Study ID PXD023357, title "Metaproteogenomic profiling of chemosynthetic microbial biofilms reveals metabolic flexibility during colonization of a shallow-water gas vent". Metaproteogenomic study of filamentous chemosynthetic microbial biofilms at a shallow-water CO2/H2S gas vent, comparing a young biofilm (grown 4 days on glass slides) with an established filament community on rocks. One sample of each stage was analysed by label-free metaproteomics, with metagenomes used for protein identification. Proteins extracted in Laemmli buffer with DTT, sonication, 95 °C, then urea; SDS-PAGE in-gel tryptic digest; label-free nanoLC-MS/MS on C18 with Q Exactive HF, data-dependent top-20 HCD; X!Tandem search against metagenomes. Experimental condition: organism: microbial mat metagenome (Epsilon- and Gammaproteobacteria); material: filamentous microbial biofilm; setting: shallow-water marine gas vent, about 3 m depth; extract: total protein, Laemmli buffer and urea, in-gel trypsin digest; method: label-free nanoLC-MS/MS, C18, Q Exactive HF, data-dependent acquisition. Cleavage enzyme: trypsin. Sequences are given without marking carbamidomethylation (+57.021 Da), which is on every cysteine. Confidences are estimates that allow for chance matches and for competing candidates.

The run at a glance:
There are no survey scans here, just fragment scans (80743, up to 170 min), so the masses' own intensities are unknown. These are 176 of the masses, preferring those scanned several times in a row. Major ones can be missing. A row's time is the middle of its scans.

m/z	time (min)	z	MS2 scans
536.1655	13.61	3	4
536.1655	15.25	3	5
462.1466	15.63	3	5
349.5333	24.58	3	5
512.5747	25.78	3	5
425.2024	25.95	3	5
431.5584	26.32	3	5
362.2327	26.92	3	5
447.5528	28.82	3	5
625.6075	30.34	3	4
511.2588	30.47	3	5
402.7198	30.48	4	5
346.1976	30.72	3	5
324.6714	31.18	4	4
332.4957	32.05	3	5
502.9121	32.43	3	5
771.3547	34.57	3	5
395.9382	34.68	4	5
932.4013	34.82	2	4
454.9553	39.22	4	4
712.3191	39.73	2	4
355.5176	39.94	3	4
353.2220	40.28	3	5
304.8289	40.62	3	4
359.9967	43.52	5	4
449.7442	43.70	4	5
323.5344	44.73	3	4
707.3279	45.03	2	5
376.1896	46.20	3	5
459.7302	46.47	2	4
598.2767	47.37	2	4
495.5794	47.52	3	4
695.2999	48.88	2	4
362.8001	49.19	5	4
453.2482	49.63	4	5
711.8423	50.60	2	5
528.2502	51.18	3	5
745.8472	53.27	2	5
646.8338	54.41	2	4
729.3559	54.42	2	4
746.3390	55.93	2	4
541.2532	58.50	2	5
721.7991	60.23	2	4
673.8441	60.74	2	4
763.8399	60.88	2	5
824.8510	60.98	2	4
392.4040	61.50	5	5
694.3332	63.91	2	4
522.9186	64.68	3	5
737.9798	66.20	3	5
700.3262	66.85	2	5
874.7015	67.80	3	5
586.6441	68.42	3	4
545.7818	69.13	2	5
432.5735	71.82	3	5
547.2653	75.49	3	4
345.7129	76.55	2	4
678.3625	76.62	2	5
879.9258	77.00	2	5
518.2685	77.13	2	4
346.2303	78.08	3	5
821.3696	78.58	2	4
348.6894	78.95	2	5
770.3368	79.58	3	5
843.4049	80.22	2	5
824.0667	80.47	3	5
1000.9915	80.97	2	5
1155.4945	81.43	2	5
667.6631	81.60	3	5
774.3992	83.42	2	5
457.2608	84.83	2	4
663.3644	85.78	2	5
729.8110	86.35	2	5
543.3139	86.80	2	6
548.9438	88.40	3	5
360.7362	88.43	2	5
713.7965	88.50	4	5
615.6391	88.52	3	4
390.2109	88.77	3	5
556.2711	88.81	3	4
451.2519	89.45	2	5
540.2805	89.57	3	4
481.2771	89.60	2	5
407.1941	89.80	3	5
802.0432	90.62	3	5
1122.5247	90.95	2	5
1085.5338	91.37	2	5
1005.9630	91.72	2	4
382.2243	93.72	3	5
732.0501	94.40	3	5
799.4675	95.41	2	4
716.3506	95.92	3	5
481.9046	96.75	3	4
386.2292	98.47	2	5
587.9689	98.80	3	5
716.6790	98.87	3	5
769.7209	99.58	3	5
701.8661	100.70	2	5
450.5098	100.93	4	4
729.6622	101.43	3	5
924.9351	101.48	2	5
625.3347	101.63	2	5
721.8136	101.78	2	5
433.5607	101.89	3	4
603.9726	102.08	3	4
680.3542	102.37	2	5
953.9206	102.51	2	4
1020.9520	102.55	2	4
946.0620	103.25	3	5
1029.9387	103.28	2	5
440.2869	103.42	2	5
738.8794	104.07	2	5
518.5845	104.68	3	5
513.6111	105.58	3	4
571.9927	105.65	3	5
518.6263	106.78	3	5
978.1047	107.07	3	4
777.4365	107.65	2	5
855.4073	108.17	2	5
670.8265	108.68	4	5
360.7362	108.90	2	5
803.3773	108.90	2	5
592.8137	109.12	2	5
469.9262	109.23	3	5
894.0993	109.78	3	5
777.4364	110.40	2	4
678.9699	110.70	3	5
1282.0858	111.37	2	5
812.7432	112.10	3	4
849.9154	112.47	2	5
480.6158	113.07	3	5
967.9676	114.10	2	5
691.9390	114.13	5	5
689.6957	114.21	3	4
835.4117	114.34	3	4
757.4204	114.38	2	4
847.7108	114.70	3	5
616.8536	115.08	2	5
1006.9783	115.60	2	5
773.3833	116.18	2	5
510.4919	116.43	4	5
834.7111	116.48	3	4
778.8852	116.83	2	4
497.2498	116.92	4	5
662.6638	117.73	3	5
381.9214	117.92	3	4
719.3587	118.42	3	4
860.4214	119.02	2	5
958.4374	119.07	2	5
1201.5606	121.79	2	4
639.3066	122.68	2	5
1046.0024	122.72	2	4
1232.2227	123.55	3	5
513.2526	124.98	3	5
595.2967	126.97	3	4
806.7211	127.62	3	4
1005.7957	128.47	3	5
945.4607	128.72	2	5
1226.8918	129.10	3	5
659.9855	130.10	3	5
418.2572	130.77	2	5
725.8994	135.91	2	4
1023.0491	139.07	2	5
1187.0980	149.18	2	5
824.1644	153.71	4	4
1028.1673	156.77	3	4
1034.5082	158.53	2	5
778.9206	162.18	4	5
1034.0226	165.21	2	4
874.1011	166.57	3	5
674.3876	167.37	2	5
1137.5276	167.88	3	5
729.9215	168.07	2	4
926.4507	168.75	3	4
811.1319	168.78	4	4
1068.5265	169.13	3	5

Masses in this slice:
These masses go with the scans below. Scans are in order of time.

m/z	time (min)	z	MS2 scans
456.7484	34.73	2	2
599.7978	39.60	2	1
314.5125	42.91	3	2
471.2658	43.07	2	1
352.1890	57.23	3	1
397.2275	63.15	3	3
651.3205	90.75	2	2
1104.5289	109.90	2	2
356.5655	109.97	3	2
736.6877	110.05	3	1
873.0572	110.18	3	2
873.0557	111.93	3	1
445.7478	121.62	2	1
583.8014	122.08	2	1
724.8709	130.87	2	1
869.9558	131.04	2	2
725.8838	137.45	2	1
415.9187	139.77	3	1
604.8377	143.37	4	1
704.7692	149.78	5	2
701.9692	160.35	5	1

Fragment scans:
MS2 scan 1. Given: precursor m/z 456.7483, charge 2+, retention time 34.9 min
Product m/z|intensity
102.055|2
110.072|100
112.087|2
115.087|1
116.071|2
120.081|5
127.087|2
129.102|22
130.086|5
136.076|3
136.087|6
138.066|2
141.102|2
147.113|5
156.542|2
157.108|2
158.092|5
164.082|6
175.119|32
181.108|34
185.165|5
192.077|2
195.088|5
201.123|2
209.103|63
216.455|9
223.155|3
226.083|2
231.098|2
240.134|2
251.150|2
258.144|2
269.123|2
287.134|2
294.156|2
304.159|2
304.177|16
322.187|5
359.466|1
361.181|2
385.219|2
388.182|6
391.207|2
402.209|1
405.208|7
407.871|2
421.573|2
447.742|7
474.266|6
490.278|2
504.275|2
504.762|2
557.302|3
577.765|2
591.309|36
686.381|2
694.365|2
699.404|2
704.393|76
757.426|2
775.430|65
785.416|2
Best hit: HAISVTER, 0.98
Labelled peaks: y_1 = 175.119, y_2 = 304.159, y_3 = 405.208, y_4 = 504.275, y_5 = 591.309, y_6 = 704.393, y_7 = 775.430, b_2 = 209.103, b_3 = 322.187, y_1-H2O = 157.108, y_1-NH3 = 158.092, y_2-NH3 = 287.134, y_3-NH3 = 388.182, y_6-H2O = 686.381, y_7-H2O = 757.426, b_3-H2O = 304.177, b_4-H2O = 391.207, b_5-H2O = 490.278, a_2 = 181.108, parent-H2O++ = 447.742, int(IS) = 201.123, int(TE) = 231.098, imm(E) = 102.055, imm(H) = 110.072, imm(R-NH3) = 112.087

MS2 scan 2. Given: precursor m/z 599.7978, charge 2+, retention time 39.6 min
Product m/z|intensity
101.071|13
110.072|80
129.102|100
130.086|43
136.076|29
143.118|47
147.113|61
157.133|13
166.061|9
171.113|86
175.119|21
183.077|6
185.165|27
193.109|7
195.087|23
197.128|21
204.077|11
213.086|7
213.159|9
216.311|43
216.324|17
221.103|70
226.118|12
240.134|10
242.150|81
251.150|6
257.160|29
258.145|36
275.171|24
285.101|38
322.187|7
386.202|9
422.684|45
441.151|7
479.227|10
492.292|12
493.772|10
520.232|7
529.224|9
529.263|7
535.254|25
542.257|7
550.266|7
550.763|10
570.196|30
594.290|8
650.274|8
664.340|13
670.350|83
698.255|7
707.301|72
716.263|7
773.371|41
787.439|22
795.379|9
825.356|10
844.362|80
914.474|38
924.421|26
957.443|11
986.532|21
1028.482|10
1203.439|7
Best hit: VAALHGDMEQK, 0.99
Labelled peaks: y_1 = 147.113, y_2 = 275.171, y_4 = 535.254, y_5 = 650.274, y_6 = 707.301, y_7 = 844.362, y_7++ = 422.684, y_8 = 957.443, y_8++ = 479.227, y_9 = 1028.482, y_10++ = 550.266, b_2 = 171.113, b_3 = 242.150, b_5 = 492.292, b_7 = 664.340, b_8 = 795.379, b_9 = 924.421, y_1-H2O = 129.102, y_1-NH3 = 130.086, y_2-H2O = 257.160, y_2-NH3 = 258.145, y_3-H2O = 386.202, a_2 = 143.118, int(HG) = 195.087, int(LH) = 251.150, int(ALH) = 322.187, int(HGDM) = 441.151, imm(Q) = 101.071, imm(H) = 110.072

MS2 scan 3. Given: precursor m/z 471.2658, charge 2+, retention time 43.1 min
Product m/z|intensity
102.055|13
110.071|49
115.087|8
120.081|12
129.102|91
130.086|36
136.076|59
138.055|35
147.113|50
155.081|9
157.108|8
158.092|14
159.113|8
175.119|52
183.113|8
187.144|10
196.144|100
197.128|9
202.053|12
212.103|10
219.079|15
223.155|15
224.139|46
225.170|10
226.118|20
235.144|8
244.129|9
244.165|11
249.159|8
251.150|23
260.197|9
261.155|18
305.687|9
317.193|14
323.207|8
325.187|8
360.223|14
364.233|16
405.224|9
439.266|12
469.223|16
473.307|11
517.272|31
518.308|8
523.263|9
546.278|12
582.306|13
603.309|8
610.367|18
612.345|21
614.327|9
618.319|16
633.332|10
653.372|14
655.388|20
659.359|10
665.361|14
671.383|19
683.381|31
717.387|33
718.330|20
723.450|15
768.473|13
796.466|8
Best hit: SMLHIVNK, 0.99
Labelled peaks: y_1 = 147.113, y_2 = 261.155, y_3 = 360.223, y_4 = 473.307, y_5 = 610.367, y_5++ = 305.687, y_6 = 723.450, b_2 = 219.079, b_4 = 469.223, b_5 = 582.306, y_1-H2O = 129.102, y_1-NH3 = 130.086, y_2-NH3 = 244.129, int(LHI) = 364.233, imm(H) = 110.071

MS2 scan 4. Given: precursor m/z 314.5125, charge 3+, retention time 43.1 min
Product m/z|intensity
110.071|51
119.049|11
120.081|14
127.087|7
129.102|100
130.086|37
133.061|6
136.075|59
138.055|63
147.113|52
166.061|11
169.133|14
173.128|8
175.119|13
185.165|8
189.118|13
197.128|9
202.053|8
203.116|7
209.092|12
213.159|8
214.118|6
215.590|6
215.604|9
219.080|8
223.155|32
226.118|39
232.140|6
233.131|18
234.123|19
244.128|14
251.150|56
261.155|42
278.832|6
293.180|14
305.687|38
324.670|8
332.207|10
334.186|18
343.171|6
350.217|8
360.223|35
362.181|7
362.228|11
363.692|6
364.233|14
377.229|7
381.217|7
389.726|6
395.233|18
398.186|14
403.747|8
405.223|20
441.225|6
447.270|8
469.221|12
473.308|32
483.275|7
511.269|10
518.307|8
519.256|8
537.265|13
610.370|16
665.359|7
The same neutral mass as scan 3, at another charge and at about the same time. The peaks in common include scan 3's b_2, b_4, y_1, y_2, y_3, y_4, y_5 and y_5++.
Best hit: SMLHIVNK, 0.99
Labelled peaks: y_1 = 147.113, y_2 = 261.155, y_3 = 360.223, y_4 = 473.308, y_5 = 610.370, y_5++ = 305.687, y_6++ = 362.228, b_2 = 219.080, b_4 = 469.221, y_1-H2O = 129.102, y_1-NH3 = 130.086, y_2-NH3 = 244.128, a_4 = 441.225, int(HIV) = 350.217, int(LHI) = 364.233, imm(H) = 110.071

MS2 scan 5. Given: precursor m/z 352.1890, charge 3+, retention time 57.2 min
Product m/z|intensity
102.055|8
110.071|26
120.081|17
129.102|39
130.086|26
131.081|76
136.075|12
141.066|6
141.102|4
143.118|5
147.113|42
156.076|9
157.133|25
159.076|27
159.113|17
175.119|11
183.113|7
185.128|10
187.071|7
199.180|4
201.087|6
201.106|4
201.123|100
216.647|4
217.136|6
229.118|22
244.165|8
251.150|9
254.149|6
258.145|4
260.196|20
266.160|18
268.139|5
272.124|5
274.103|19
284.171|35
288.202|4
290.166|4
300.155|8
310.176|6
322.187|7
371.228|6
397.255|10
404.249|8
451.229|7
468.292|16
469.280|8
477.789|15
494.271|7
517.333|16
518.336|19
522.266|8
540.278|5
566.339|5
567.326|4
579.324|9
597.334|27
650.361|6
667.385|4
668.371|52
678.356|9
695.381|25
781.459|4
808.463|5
Best hit: SADLAEALHK, 0.99
Labelled peaks: y_1 = 147.113, y_2 = 284.171, y_3 = 397.255, y_4 = 468.292, y_5 = 597.334, y_6 = 668.371, y_7 = 781.459, b_2 = 159.076, b_3 = 274.103, y_1-H2O = 129.102, y_1-NH3 = 130.086, y_2-H2O = 266.160, y_5-H2O = 579.324, y_5-H2O++ = 290.166, y_6-H2O = 650.361, b_2-H2O = 141.066, a_2 = 131.081, int(LA-CO) = 157.133, int(LA) = 185.128, int(AD) = 187.071, int(AE) = 201.087, int(DL-CO) = 201.123, int(DL) = 229.118, int(LH) = 251.150, int(AEA) = 272.124, int(ADL) = 300.155, int(ALH) = 322.187, int(EALH) = 451.229, imm(E) = 102.055, imm(H) = 110.071

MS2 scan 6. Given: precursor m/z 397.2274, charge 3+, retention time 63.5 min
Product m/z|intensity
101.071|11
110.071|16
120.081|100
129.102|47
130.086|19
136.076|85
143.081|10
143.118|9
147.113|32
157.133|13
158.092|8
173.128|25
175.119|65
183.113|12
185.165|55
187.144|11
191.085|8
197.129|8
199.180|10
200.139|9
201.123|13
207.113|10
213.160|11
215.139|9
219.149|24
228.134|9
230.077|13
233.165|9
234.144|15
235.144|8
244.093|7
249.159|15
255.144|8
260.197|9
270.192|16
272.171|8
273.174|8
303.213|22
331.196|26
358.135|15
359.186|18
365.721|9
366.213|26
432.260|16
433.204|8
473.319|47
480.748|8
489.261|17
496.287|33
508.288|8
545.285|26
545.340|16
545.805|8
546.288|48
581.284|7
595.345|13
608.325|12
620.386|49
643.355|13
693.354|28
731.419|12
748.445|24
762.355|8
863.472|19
Best hit: unassigned

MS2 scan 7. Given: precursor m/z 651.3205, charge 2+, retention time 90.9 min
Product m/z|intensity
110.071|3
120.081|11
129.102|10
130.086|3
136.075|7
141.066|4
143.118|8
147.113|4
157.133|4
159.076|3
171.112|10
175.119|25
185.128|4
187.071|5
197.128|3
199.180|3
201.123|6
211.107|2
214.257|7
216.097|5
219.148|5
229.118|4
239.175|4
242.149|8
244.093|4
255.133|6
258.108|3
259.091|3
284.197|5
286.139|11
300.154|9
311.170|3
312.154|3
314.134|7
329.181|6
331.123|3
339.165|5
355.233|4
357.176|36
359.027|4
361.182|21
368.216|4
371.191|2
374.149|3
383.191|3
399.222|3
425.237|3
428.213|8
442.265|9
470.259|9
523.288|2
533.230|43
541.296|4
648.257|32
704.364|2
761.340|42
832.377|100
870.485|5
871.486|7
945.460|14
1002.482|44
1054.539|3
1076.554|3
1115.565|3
Best hit: ADIGIALDGDADR, 0.98
Labelled peaks: y_1 = 175.119, y_3 = 361.182, y_5 = 533.230, y_6 = 648.257, y_7 = 761.340, y_8 = 832.377, y_9 = 945.460, y_10 = 1002.482, y_11 = 1115.565, b_2 = 187.071, b_3 = 300.154, b_4 = 357.176, b_5 = 470.259, b_6 = 541.296, b_4-H2O = 339.165, b_6-H2O = 523.288, a_2 = 159.076, a_4 = 329.181, a_5 = 442.265, int(IG-CO) = 143.118, int(IA-CO) = 157.133, int(IG) = 171.112, int(IA) = 185.128, int(DI-CO) = 201.123, int(DI) = 229.118, int(GIA) = 242.149, int(GDA) = 244.093, int(IGI) = 284.197, int(DIG) = 286.139, int(IGIA) = 355.233, int(DIGI) = 399.222

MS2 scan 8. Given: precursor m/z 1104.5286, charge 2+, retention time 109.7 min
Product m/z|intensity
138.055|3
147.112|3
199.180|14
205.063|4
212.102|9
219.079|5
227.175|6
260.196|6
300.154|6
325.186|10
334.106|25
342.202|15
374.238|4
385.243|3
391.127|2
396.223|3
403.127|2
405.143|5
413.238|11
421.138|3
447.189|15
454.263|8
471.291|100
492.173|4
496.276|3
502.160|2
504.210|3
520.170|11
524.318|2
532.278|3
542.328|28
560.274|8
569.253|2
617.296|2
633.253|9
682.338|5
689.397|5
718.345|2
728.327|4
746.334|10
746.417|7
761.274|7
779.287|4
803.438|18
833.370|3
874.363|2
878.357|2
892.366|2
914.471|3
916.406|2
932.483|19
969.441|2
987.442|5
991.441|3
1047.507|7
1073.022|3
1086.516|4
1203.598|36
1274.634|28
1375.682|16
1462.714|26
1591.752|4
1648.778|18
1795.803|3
Best hit: unknown

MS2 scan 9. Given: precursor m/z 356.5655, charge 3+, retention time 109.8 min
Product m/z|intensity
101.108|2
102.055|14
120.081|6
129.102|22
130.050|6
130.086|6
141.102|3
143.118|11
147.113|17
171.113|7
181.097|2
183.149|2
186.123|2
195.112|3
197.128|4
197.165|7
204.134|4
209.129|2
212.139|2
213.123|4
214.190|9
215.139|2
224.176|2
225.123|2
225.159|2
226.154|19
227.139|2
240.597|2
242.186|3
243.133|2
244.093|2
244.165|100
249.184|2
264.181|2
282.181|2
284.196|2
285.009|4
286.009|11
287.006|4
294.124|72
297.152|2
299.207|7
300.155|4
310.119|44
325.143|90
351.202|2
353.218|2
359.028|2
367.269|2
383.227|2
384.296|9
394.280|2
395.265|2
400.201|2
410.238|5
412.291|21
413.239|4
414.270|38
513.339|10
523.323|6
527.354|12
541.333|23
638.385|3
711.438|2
Best hit: KLGLELGLPK, 0.99
Labelled peaks: y_1 = 147.113, y_2 = 244.165, y_4 = 414.270, y_5 = 527.354, y_5++ = 264.181, b_2 = 242.186, b_3 = 299.207, b_4 = 412.291, b_5 = 541.333, b_7 = 711.438, y_1-H2O = 129.102, y_1-NH3 = 130.086, y_2-H2O = 226.154, y_2-NH3 = 227.139, y_6-H2O = 638.385, b_2-H2O = 224.176, b_2-NH3 = 225.159, b_3-NH3 = 282.181, b_3-H2O++ = 141.102, b_4-H2O = 394.280, b_4-NH3 = 395.265, b_5-H2O = 523.323, a_1 = 101.108, a_2 = 214.190, a_4 = 384.296, a_5 = 513.339, int(LGL) = 284.196, int(GLE) = 300.155, int(LGLE) = 413.239, imm(E) = 102.055

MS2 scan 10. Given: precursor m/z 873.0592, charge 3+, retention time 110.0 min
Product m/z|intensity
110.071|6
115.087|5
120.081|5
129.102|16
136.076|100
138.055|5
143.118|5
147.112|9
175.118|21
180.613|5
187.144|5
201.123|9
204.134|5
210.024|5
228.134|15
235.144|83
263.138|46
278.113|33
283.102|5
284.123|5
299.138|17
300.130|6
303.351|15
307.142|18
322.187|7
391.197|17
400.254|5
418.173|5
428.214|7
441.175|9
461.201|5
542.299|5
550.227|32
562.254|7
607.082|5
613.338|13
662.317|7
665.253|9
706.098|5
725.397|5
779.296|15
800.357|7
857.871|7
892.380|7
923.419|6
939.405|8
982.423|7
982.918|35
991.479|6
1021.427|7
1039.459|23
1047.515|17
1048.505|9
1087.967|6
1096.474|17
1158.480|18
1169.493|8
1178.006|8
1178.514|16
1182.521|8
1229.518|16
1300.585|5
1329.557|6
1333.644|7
Best hit: VYYNLSYDELQAHEINN(+0.98)NECK, 0.95
Labelled peaks: y_1 = 147.112, y_2 = 307.142, y_4 = 550.227, y_5 = 665.253, y_6 = 779.296, y_7 = 892.380, y_8 = 1021.427, y_9 = 1158.480, y_10 = 1229.518, y_13++ = 800.357, y_14++ = 857.871, y_15++ = 939.405, y_16++ = 982.918, y_17++ = 1039.459, y_18++ = 1096.474, y_19++ = 1178.006, b_2 = 263.138, y_1-H2O = 129.102, y_3-H2O = 418.173, y_18-NH3++ = 1087.967, y_19-NH3++ = 1169.493, a_2 = 235.144, int(LS) = 201.123, int(NL) = 228.134, int(YN) = 278.113, int(YNL) = 391.197, int(YYN) = 441.175, imm(H) = 110.071, imm(Y) = 136.076, y_19++ isotope = 1178.514

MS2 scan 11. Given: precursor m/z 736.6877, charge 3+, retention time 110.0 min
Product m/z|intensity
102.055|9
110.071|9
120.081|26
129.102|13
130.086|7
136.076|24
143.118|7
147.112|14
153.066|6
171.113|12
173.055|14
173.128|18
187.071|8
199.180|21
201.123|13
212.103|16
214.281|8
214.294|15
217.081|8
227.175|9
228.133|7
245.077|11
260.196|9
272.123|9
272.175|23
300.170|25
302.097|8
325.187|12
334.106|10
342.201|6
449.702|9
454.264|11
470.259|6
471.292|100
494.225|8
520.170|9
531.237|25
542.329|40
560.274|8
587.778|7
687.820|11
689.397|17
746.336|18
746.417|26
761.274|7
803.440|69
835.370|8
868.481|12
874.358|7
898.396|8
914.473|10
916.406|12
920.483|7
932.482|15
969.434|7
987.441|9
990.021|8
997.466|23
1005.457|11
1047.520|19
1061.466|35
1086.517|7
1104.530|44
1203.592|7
Best hit: no peptide assigned

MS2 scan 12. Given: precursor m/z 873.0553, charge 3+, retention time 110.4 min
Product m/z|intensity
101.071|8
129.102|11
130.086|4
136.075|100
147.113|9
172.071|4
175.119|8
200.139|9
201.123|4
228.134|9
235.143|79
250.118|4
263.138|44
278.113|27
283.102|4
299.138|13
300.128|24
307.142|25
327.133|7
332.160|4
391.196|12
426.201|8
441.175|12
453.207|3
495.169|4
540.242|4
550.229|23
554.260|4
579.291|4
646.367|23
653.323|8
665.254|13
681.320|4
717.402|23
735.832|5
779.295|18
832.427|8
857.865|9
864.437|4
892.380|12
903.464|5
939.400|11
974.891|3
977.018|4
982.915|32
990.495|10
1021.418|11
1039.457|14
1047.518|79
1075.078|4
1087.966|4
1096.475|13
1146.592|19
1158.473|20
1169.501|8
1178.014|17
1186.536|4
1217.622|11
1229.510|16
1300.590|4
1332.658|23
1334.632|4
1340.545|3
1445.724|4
Same precursor as scan 10 and at about the same time. Recurring here: scan 10's y_9, y_10, y_14++, y_15++, y_16++, y_17++, y_18++ and y_19++.
Best hit: VYYNLSYDELQAHEINN(+0.98)NECK, 0.95
Labelled peaks: y_1 = 147.113, y_2 = 307.142, y_4 = 550.229, y_5 = 665.254, y_6 = 779.295, y_7 = 892.380, y_8 = 1021.418, y_9 = 1158.473, y_10 = 1229.510, y_12++ = 735.832, y_14++ = 857.865, y_15++ = 939.400, y_16++ = 982.915, y_17++ = 1039.457, y_18++ = 1096.475, y_19++ = 1178.014, b_2 = 263.138, b_3 = 426.201, b_4 = 540.242, b_5 = 653.323, y_1-H2O = 129.102, y_1-NH3 = 130.086, y_11-NH3 = 1340.545, y_18-NH3++ = 1087.966, y_19-NH3++ = 1169.501, a_2 = 235.143, int(NL-CO) = 200.139, int(LS) = 201.123, int(NL) = 228.134, int(YN-CO) = 250.118, int(YN) = 278.113, int(YY-CO) = 299.138, int(YY) = 327.133, int(YNL) = 391.196, int(YYN) = 441.175, int(SYDE) = 495.169, int(YYNL) = 554.260, imm(Q) = 101.071, imm(Y) = 136.075

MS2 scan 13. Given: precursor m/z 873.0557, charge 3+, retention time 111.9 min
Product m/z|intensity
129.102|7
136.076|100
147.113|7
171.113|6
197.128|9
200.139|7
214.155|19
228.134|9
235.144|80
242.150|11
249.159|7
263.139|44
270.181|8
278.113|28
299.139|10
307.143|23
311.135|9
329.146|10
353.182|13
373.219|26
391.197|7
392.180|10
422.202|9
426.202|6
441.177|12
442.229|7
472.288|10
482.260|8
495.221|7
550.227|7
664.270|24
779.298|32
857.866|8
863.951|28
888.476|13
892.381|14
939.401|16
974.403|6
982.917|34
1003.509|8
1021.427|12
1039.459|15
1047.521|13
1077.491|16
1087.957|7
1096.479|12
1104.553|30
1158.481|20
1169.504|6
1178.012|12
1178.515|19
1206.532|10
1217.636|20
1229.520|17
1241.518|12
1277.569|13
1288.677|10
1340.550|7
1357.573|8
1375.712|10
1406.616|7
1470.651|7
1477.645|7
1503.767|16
Same precursor as scan 12, but 2 min later. A modification may sit on another residue here, which would move the fragments between the two sites. The peaks in common include scan 12's y_9, y_10, y_14++, y_15++, y_16++, y_17++, y_18++ and y_19++.
Best hit: VYYNLSYDELQAHEIN(+0.98)NNECK, 0.95
Labelled peaks: y_1 = 147.113, y_2 = 307.143, y_4 = 550.227, y_5 = 664.270, y_6 = 779.298, y_7 = 892.381, y_8 = 1021.427, y_9 = 1158.481, y_10 = 1229.520, y_11 = 1357.573, y_12 = 1470.651, y_14++ = 857.866, y_15++ = 939.401, y_16++ = 982.917, y_17++ = 1039.459, y_18++ = 1096.479, y_19++ = 1178.012, b_2 = 263.139, b_3 = 426.202, y_1-H2O = 129.102, y_11-NH3 = 1340.550, y_16-NH3++ = 974.403, y_18-NH3++ = 1087.957, y_19-NH3++ = 1169.504, a_2 = 235.144, int(NL-CO) = 200.139, int(LQ-CO) = 214.155, int(NL) = 228.134, int(LQ) = 242.150, int(YN) = 278.113, int(YNL) = 391.197, int(YYN) = 441.177, int(ELQA) = 442.229, int(HEIN(+0.98)) = 495.221, imm(Y) = 136.076, y_19++ isotope = 1178.515

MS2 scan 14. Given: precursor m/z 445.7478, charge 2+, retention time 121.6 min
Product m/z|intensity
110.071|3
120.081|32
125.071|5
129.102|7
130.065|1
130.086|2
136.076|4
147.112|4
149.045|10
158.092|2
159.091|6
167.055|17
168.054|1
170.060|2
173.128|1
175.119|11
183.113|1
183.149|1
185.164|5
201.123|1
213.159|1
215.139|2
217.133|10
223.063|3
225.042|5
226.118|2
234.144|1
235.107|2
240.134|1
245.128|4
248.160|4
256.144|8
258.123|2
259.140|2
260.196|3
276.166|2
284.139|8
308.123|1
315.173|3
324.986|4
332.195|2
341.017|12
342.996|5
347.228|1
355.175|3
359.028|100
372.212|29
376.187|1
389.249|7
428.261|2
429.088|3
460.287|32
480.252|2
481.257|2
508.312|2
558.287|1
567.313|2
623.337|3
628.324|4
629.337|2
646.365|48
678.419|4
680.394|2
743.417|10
Best hit: FPWALTR, 0.98
Labelled peaks: y_1 = 175.119, y_2 = 276.166, y_3 = 389.249, y_4 = 460.287, y_5 = 646.365, y_6 = 743.417, y_6++ = 372.212, b_2 = 245.128, y_1-NH3 = 158.092, y_2-NH3 = 259.140, y_5-NH3 = 629.337, y_5-NH3++ = 315.173, a_2 = 217.133, int(LT) = 215.139, int(PW-CO) = 256.144, int(WA) = 258.123, int(PW) = 284.139, int(PWA) = 355.175, imm(F) = 120.081, imm(W) = 159.091

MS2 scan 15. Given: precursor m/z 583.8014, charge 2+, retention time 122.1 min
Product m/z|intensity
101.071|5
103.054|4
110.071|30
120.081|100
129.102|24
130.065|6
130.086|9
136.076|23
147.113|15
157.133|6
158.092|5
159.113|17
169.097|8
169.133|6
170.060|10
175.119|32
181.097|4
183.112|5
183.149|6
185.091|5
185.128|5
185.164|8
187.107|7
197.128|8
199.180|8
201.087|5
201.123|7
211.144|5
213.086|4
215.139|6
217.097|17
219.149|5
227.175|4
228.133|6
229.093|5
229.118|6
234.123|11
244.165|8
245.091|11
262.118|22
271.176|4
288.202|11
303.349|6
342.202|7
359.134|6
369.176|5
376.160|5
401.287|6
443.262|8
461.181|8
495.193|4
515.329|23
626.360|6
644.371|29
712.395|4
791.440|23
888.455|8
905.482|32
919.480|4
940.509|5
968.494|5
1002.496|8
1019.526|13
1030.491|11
Best hit: FNNFENILR, 0.99
Labelled peaks: y_1 = 175.119, y_2 = 288.202, y_3 = 401.287, y_4 = 515.329, y_5 = 644.371, y_6 = 791.440, y_7 = 905.482, y_8 = 1019.526, b_2 = 262.118, b_3 = 376.160, y_1-NH3 = 158.092, y_2-NH3 = 271.176, y_5-H2O = 626.360, y_7-NH3 = 888.455, y_8-NH3 = 1002.496, b_2-NH3 = 245.091, b_3-NH3 = 359.134, a_2 = 234.123, int(IL-CO) = 199.180, int(IL) = 227.175, int(NI) = 228.133, int(NN) = 229.093, imm(F) = 120.081

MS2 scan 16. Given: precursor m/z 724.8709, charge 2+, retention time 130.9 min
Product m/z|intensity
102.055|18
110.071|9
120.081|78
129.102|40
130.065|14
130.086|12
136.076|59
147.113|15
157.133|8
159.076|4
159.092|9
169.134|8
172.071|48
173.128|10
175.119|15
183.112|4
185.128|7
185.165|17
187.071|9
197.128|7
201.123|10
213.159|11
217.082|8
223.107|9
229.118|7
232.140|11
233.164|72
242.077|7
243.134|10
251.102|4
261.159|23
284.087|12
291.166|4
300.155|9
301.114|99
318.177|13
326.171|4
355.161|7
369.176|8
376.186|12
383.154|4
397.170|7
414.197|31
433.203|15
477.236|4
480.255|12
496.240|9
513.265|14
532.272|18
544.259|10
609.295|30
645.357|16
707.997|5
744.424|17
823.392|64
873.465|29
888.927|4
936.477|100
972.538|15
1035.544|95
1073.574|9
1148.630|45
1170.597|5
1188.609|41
Best hit: NGEIVIVDEFTGR, 0.99
Labelled peaks: y_1 = 175.119, y_2 = 232.140, y_4 = 480.255, y_5 = 609.295, y_7 = 823.392, y_8 = 936.477, y_9 = 1035.544, y_10 = 1148.630, b_2 = 172.071, b_3 = 301.114, b_4 = 414.197, b_5 = 513.265, b_3-NH3 = 284.087, b_4-NH3 = 397.170, b_5-NH3 = 496.240, int(TG) = 159.076, int(IV-CO) = 185.165, int(GE) = 187.071, int(IV) = 213.159, int(EI) = 243.134, int(GEI) = 300.155, imm(E) = 102.055, imm(F) = 120.081

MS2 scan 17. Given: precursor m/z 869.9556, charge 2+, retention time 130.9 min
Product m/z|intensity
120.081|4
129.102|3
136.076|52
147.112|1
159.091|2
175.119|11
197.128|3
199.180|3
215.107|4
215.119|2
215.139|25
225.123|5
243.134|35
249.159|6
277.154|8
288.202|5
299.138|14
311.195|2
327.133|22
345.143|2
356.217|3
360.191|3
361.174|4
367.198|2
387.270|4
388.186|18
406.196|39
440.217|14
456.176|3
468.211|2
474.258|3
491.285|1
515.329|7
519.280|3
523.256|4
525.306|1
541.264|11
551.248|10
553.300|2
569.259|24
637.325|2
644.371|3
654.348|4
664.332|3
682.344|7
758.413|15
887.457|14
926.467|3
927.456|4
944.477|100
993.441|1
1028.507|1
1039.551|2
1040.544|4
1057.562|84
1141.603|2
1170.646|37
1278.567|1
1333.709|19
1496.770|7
Best hit: unknown

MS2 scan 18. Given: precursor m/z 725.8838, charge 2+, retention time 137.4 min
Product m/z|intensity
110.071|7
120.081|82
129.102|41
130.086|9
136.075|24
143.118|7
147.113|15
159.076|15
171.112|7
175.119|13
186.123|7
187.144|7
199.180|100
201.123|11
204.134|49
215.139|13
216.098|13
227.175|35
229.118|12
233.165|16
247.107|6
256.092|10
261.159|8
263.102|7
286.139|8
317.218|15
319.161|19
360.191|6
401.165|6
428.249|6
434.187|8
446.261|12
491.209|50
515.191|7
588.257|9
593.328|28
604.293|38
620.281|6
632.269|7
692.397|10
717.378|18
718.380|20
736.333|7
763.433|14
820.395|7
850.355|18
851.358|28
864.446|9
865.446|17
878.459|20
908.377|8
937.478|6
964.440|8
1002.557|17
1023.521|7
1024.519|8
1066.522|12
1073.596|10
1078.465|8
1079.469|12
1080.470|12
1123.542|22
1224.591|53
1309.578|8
Best hit: LITGGMDAVFEIGK, 0.99
Labelled peaks: y_1 = 147.113, y_2 = 204.134, y_3 = 317.218, y_4 = 446.261, y_5 = 593.328, y_6 = 692.397, y_7 = 763.433, y_8 = 878.459, y_10 = 1066.522, y_11 = 1123.542, y_12 = 1224.591, b_2 = 227.175, y_1-H2O = 129.102, y_1-NH3 = 130.086, y_2-H2O = 186.123, y_4-H2O = 428.249, a_2 = 199.180, int(AV-CO) = 143.118, int(TG) = 159.076, int(AV) = 171.112, int(IT-CO) = 187.144, int(IT) = 215.139, int(TGG) = 216.098, int(DAV) = 286.139, imm(F) = 120.081

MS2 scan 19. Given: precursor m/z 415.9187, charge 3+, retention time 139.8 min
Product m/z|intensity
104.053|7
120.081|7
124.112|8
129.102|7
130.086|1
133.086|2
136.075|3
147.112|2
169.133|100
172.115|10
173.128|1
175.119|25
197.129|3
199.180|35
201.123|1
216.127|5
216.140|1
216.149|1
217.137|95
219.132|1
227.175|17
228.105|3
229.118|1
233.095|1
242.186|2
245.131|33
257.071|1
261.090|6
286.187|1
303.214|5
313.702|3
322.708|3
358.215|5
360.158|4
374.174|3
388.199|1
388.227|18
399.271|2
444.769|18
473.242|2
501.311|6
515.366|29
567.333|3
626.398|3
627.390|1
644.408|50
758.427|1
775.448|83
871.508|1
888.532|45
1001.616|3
Best hit: ILMIMVIERK, 0.95
Labelled peaks: y_1 = 147.112, y_2 = 303.214, y_5 = 644.408, y_5++ = 322.708, y_6 = 775.448, y_6++ = 388.227, y_7 = 888.532, y_7++ = 444.769, b_2 = 227.175, b_3 = 358.215, y_1-H2O = 129.102, y_1-NH3 = 130.086, y_2-NH3 = 286.187, y_5-H2O = 626.398, y_5-H2O++ = 313.702, y_6-NH3 = 758.427, y_7-NH3 = 871.508, a_2 = 199.180, int(LM-CO) = 217.137, int(LM) = 245.131, int(MVIE) = 473.242, imm(M) = 104.053

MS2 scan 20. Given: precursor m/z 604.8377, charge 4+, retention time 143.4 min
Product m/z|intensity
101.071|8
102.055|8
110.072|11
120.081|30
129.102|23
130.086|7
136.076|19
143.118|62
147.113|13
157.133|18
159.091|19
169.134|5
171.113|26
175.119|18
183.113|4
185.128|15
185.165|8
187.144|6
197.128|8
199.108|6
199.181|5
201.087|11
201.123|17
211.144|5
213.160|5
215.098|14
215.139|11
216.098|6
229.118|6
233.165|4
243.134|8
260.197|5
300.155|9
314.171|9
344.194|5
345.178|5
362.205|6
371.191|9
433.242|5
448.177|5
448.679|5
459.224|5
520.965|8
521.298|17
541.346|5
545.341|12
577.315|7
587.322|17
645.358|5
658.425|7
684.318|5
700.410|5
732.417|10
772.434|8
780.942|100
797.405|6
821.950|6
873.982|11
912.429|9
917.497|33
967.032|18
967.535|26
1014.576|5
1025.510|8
Best hit: GLEAIVSWPGHRVPCVLGVLTR, 0.99
Labelled peaks: y_1 = 175.119, y_5 = 545.341, y_6 = 658.425, y_9 = 1014.576, y_13++ = 732.417, y_14++ = 780.942, y_14+++ = 520.965, y_15++ = 873.982, y_16++ = 917.497, y_17++ = 967.032, b_2 = 171.113, b_3 = 300.155, b_4 = 371.191, y_14-NH3++ = 772.434, a_2 = 143.118, int(AI-CO) = 157.133, int(VP-CO) = 169.134, int(AI) = 185.128, int(IV-CO) = 185.165, int(LT-CO) = 187.144, int(VP) = 197.128, int(EA) = 201.087, int(IV) = 213.160, int(LT) = 215.139, int(LE) = 243.134, int(LEA) = 314.171, imm(E) = 102.055, imm(H) = 110.072, imm(W) = 159.091, y_17++ isotope = 967.535

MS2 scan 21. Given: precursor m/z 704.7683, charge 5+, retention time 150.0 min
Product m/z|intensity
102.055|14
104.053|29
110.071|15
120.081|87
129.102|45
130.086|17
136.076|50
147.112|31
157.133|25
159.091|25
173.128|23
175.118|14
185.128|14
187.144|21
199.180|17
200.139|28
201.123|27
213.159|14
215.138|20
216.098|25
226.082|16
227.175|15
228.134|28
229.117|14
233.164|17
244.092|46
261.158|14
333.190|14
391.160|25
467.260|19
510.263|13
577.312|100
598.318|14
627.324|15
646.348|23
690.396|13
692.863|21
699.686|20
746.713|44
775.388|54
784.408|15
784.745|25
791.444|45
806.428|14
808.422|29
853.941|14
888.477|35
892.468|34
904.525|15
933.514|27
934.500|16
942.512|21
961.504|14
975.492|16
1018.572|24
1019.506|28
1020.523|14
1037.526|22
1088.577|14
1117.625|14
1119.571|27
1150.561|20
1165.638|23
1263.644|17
Best hit: VGVLHSLSGTM(+15.99)AISETTLKDTMLMLIDEQNKK, 0.45; alternatively VGVLHSLSGTMAISETTLKDTMLM(+15.99)LIDEQNKK, 0.10
The fragments leave the site open.
Labelled peaks (first sequence): y_1 = 147.112, y_5 = 646.348, y_14++ = 853.941, y_19++ = 1119.571, y_19+++ = 746.713, y_20+++ = 784.408, y_1-NH3 = 130.086, b_10-H2O = 933.514, b_10-H2O++ = 467.260, b_20-NH3++ = 1020.523, a_2 = 129.102, imm(E) = 102.055, imm(M) = 104.053, imm(H) = 110.071, y_20+++ isotope = 784.745

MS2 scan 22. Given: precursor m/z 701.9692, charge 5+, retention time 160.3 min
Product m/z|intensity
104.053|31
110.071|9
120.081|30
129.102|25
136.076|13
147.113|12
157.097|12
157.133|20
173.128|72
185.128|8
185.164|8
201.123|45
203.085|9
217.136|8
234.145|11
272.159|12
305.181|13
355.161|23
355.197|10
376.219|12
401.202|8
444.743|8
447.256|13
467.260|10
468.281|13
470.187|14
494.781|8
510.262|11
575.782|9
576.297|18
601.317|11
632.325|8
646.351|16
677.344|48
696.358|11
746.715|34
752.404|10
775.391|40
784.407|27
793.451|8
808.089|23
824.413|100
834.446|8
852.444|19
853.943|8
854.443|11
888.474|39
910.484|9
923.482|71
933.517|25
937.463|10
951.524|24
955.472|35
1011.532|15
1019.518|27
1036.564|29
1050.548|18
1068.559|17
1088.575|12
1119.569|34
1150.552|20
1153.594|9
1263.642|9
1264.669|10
Best hit: VGVLHSLSGTMAISETTLKDTMLMLIDEQNKK selected as M+2, 0.90
Labelled peaks: y_1 = 147.113, y_5 = 646.351, y_14++ = 853.943, y_15++ = 910.484, y_17++ = 1011.532, y_19++ = 1119.569, y_19+++ = 746.715, y_20+++ = 784.407, y_21+++ = 808.089, b_2 = 157.097, b_8 = 793.451, b_10 = 951.524, b_12 = 1153.594, b_10-H2O = 933.517, b_10-H2O++ = 467.260, a_2 = 129.102, int(AIS) = 272.159, int(AISE) = 401.202, imm(M) = 104.053, imm(H) = 110.071, y_14++ isotope = 854.443

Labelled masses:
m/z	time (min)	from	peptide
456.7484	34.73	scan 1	HAISVTER
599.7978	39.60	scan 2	VAALHGDMEQK
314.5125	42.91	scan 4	SMLHIVNK
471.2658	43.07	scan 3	SMLHIVNK
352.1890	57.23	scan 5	SADLAEALHK
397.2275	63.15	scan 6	unassigned
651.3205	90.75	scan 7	ADIGIALDGDADR
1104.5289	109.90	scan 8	unassigned
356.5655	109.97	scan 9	KLGLELGLPK
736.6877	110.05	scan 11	unassigned
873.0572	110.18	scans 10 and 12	VYYNLSYDELQAHEINN(+0.98)NECK
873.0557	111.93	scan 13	VYYNLSYDELQAHEIN(+0.98)NNECK
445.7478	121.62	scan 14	FPWALTR
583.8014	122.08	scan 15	FNNFENILR
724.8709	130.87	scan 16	NGEIVIVDEFTGR
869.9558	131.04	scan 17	unassigned
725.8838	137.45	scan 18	LITGGMDAVFEIGK
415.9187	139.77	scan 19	ILMIMVIERK
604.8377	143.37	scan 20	GLEAIVSWPGHRVPCVLGVLTR
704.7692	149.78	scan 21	VGVLHSLSGTM(+15.99)AISETTLKDTMLMLIDEQNKK (only a guess)
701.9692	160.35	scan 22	VGVLHSLSGTMAISETTLKDTMLMLIDEQNKK selected as M+2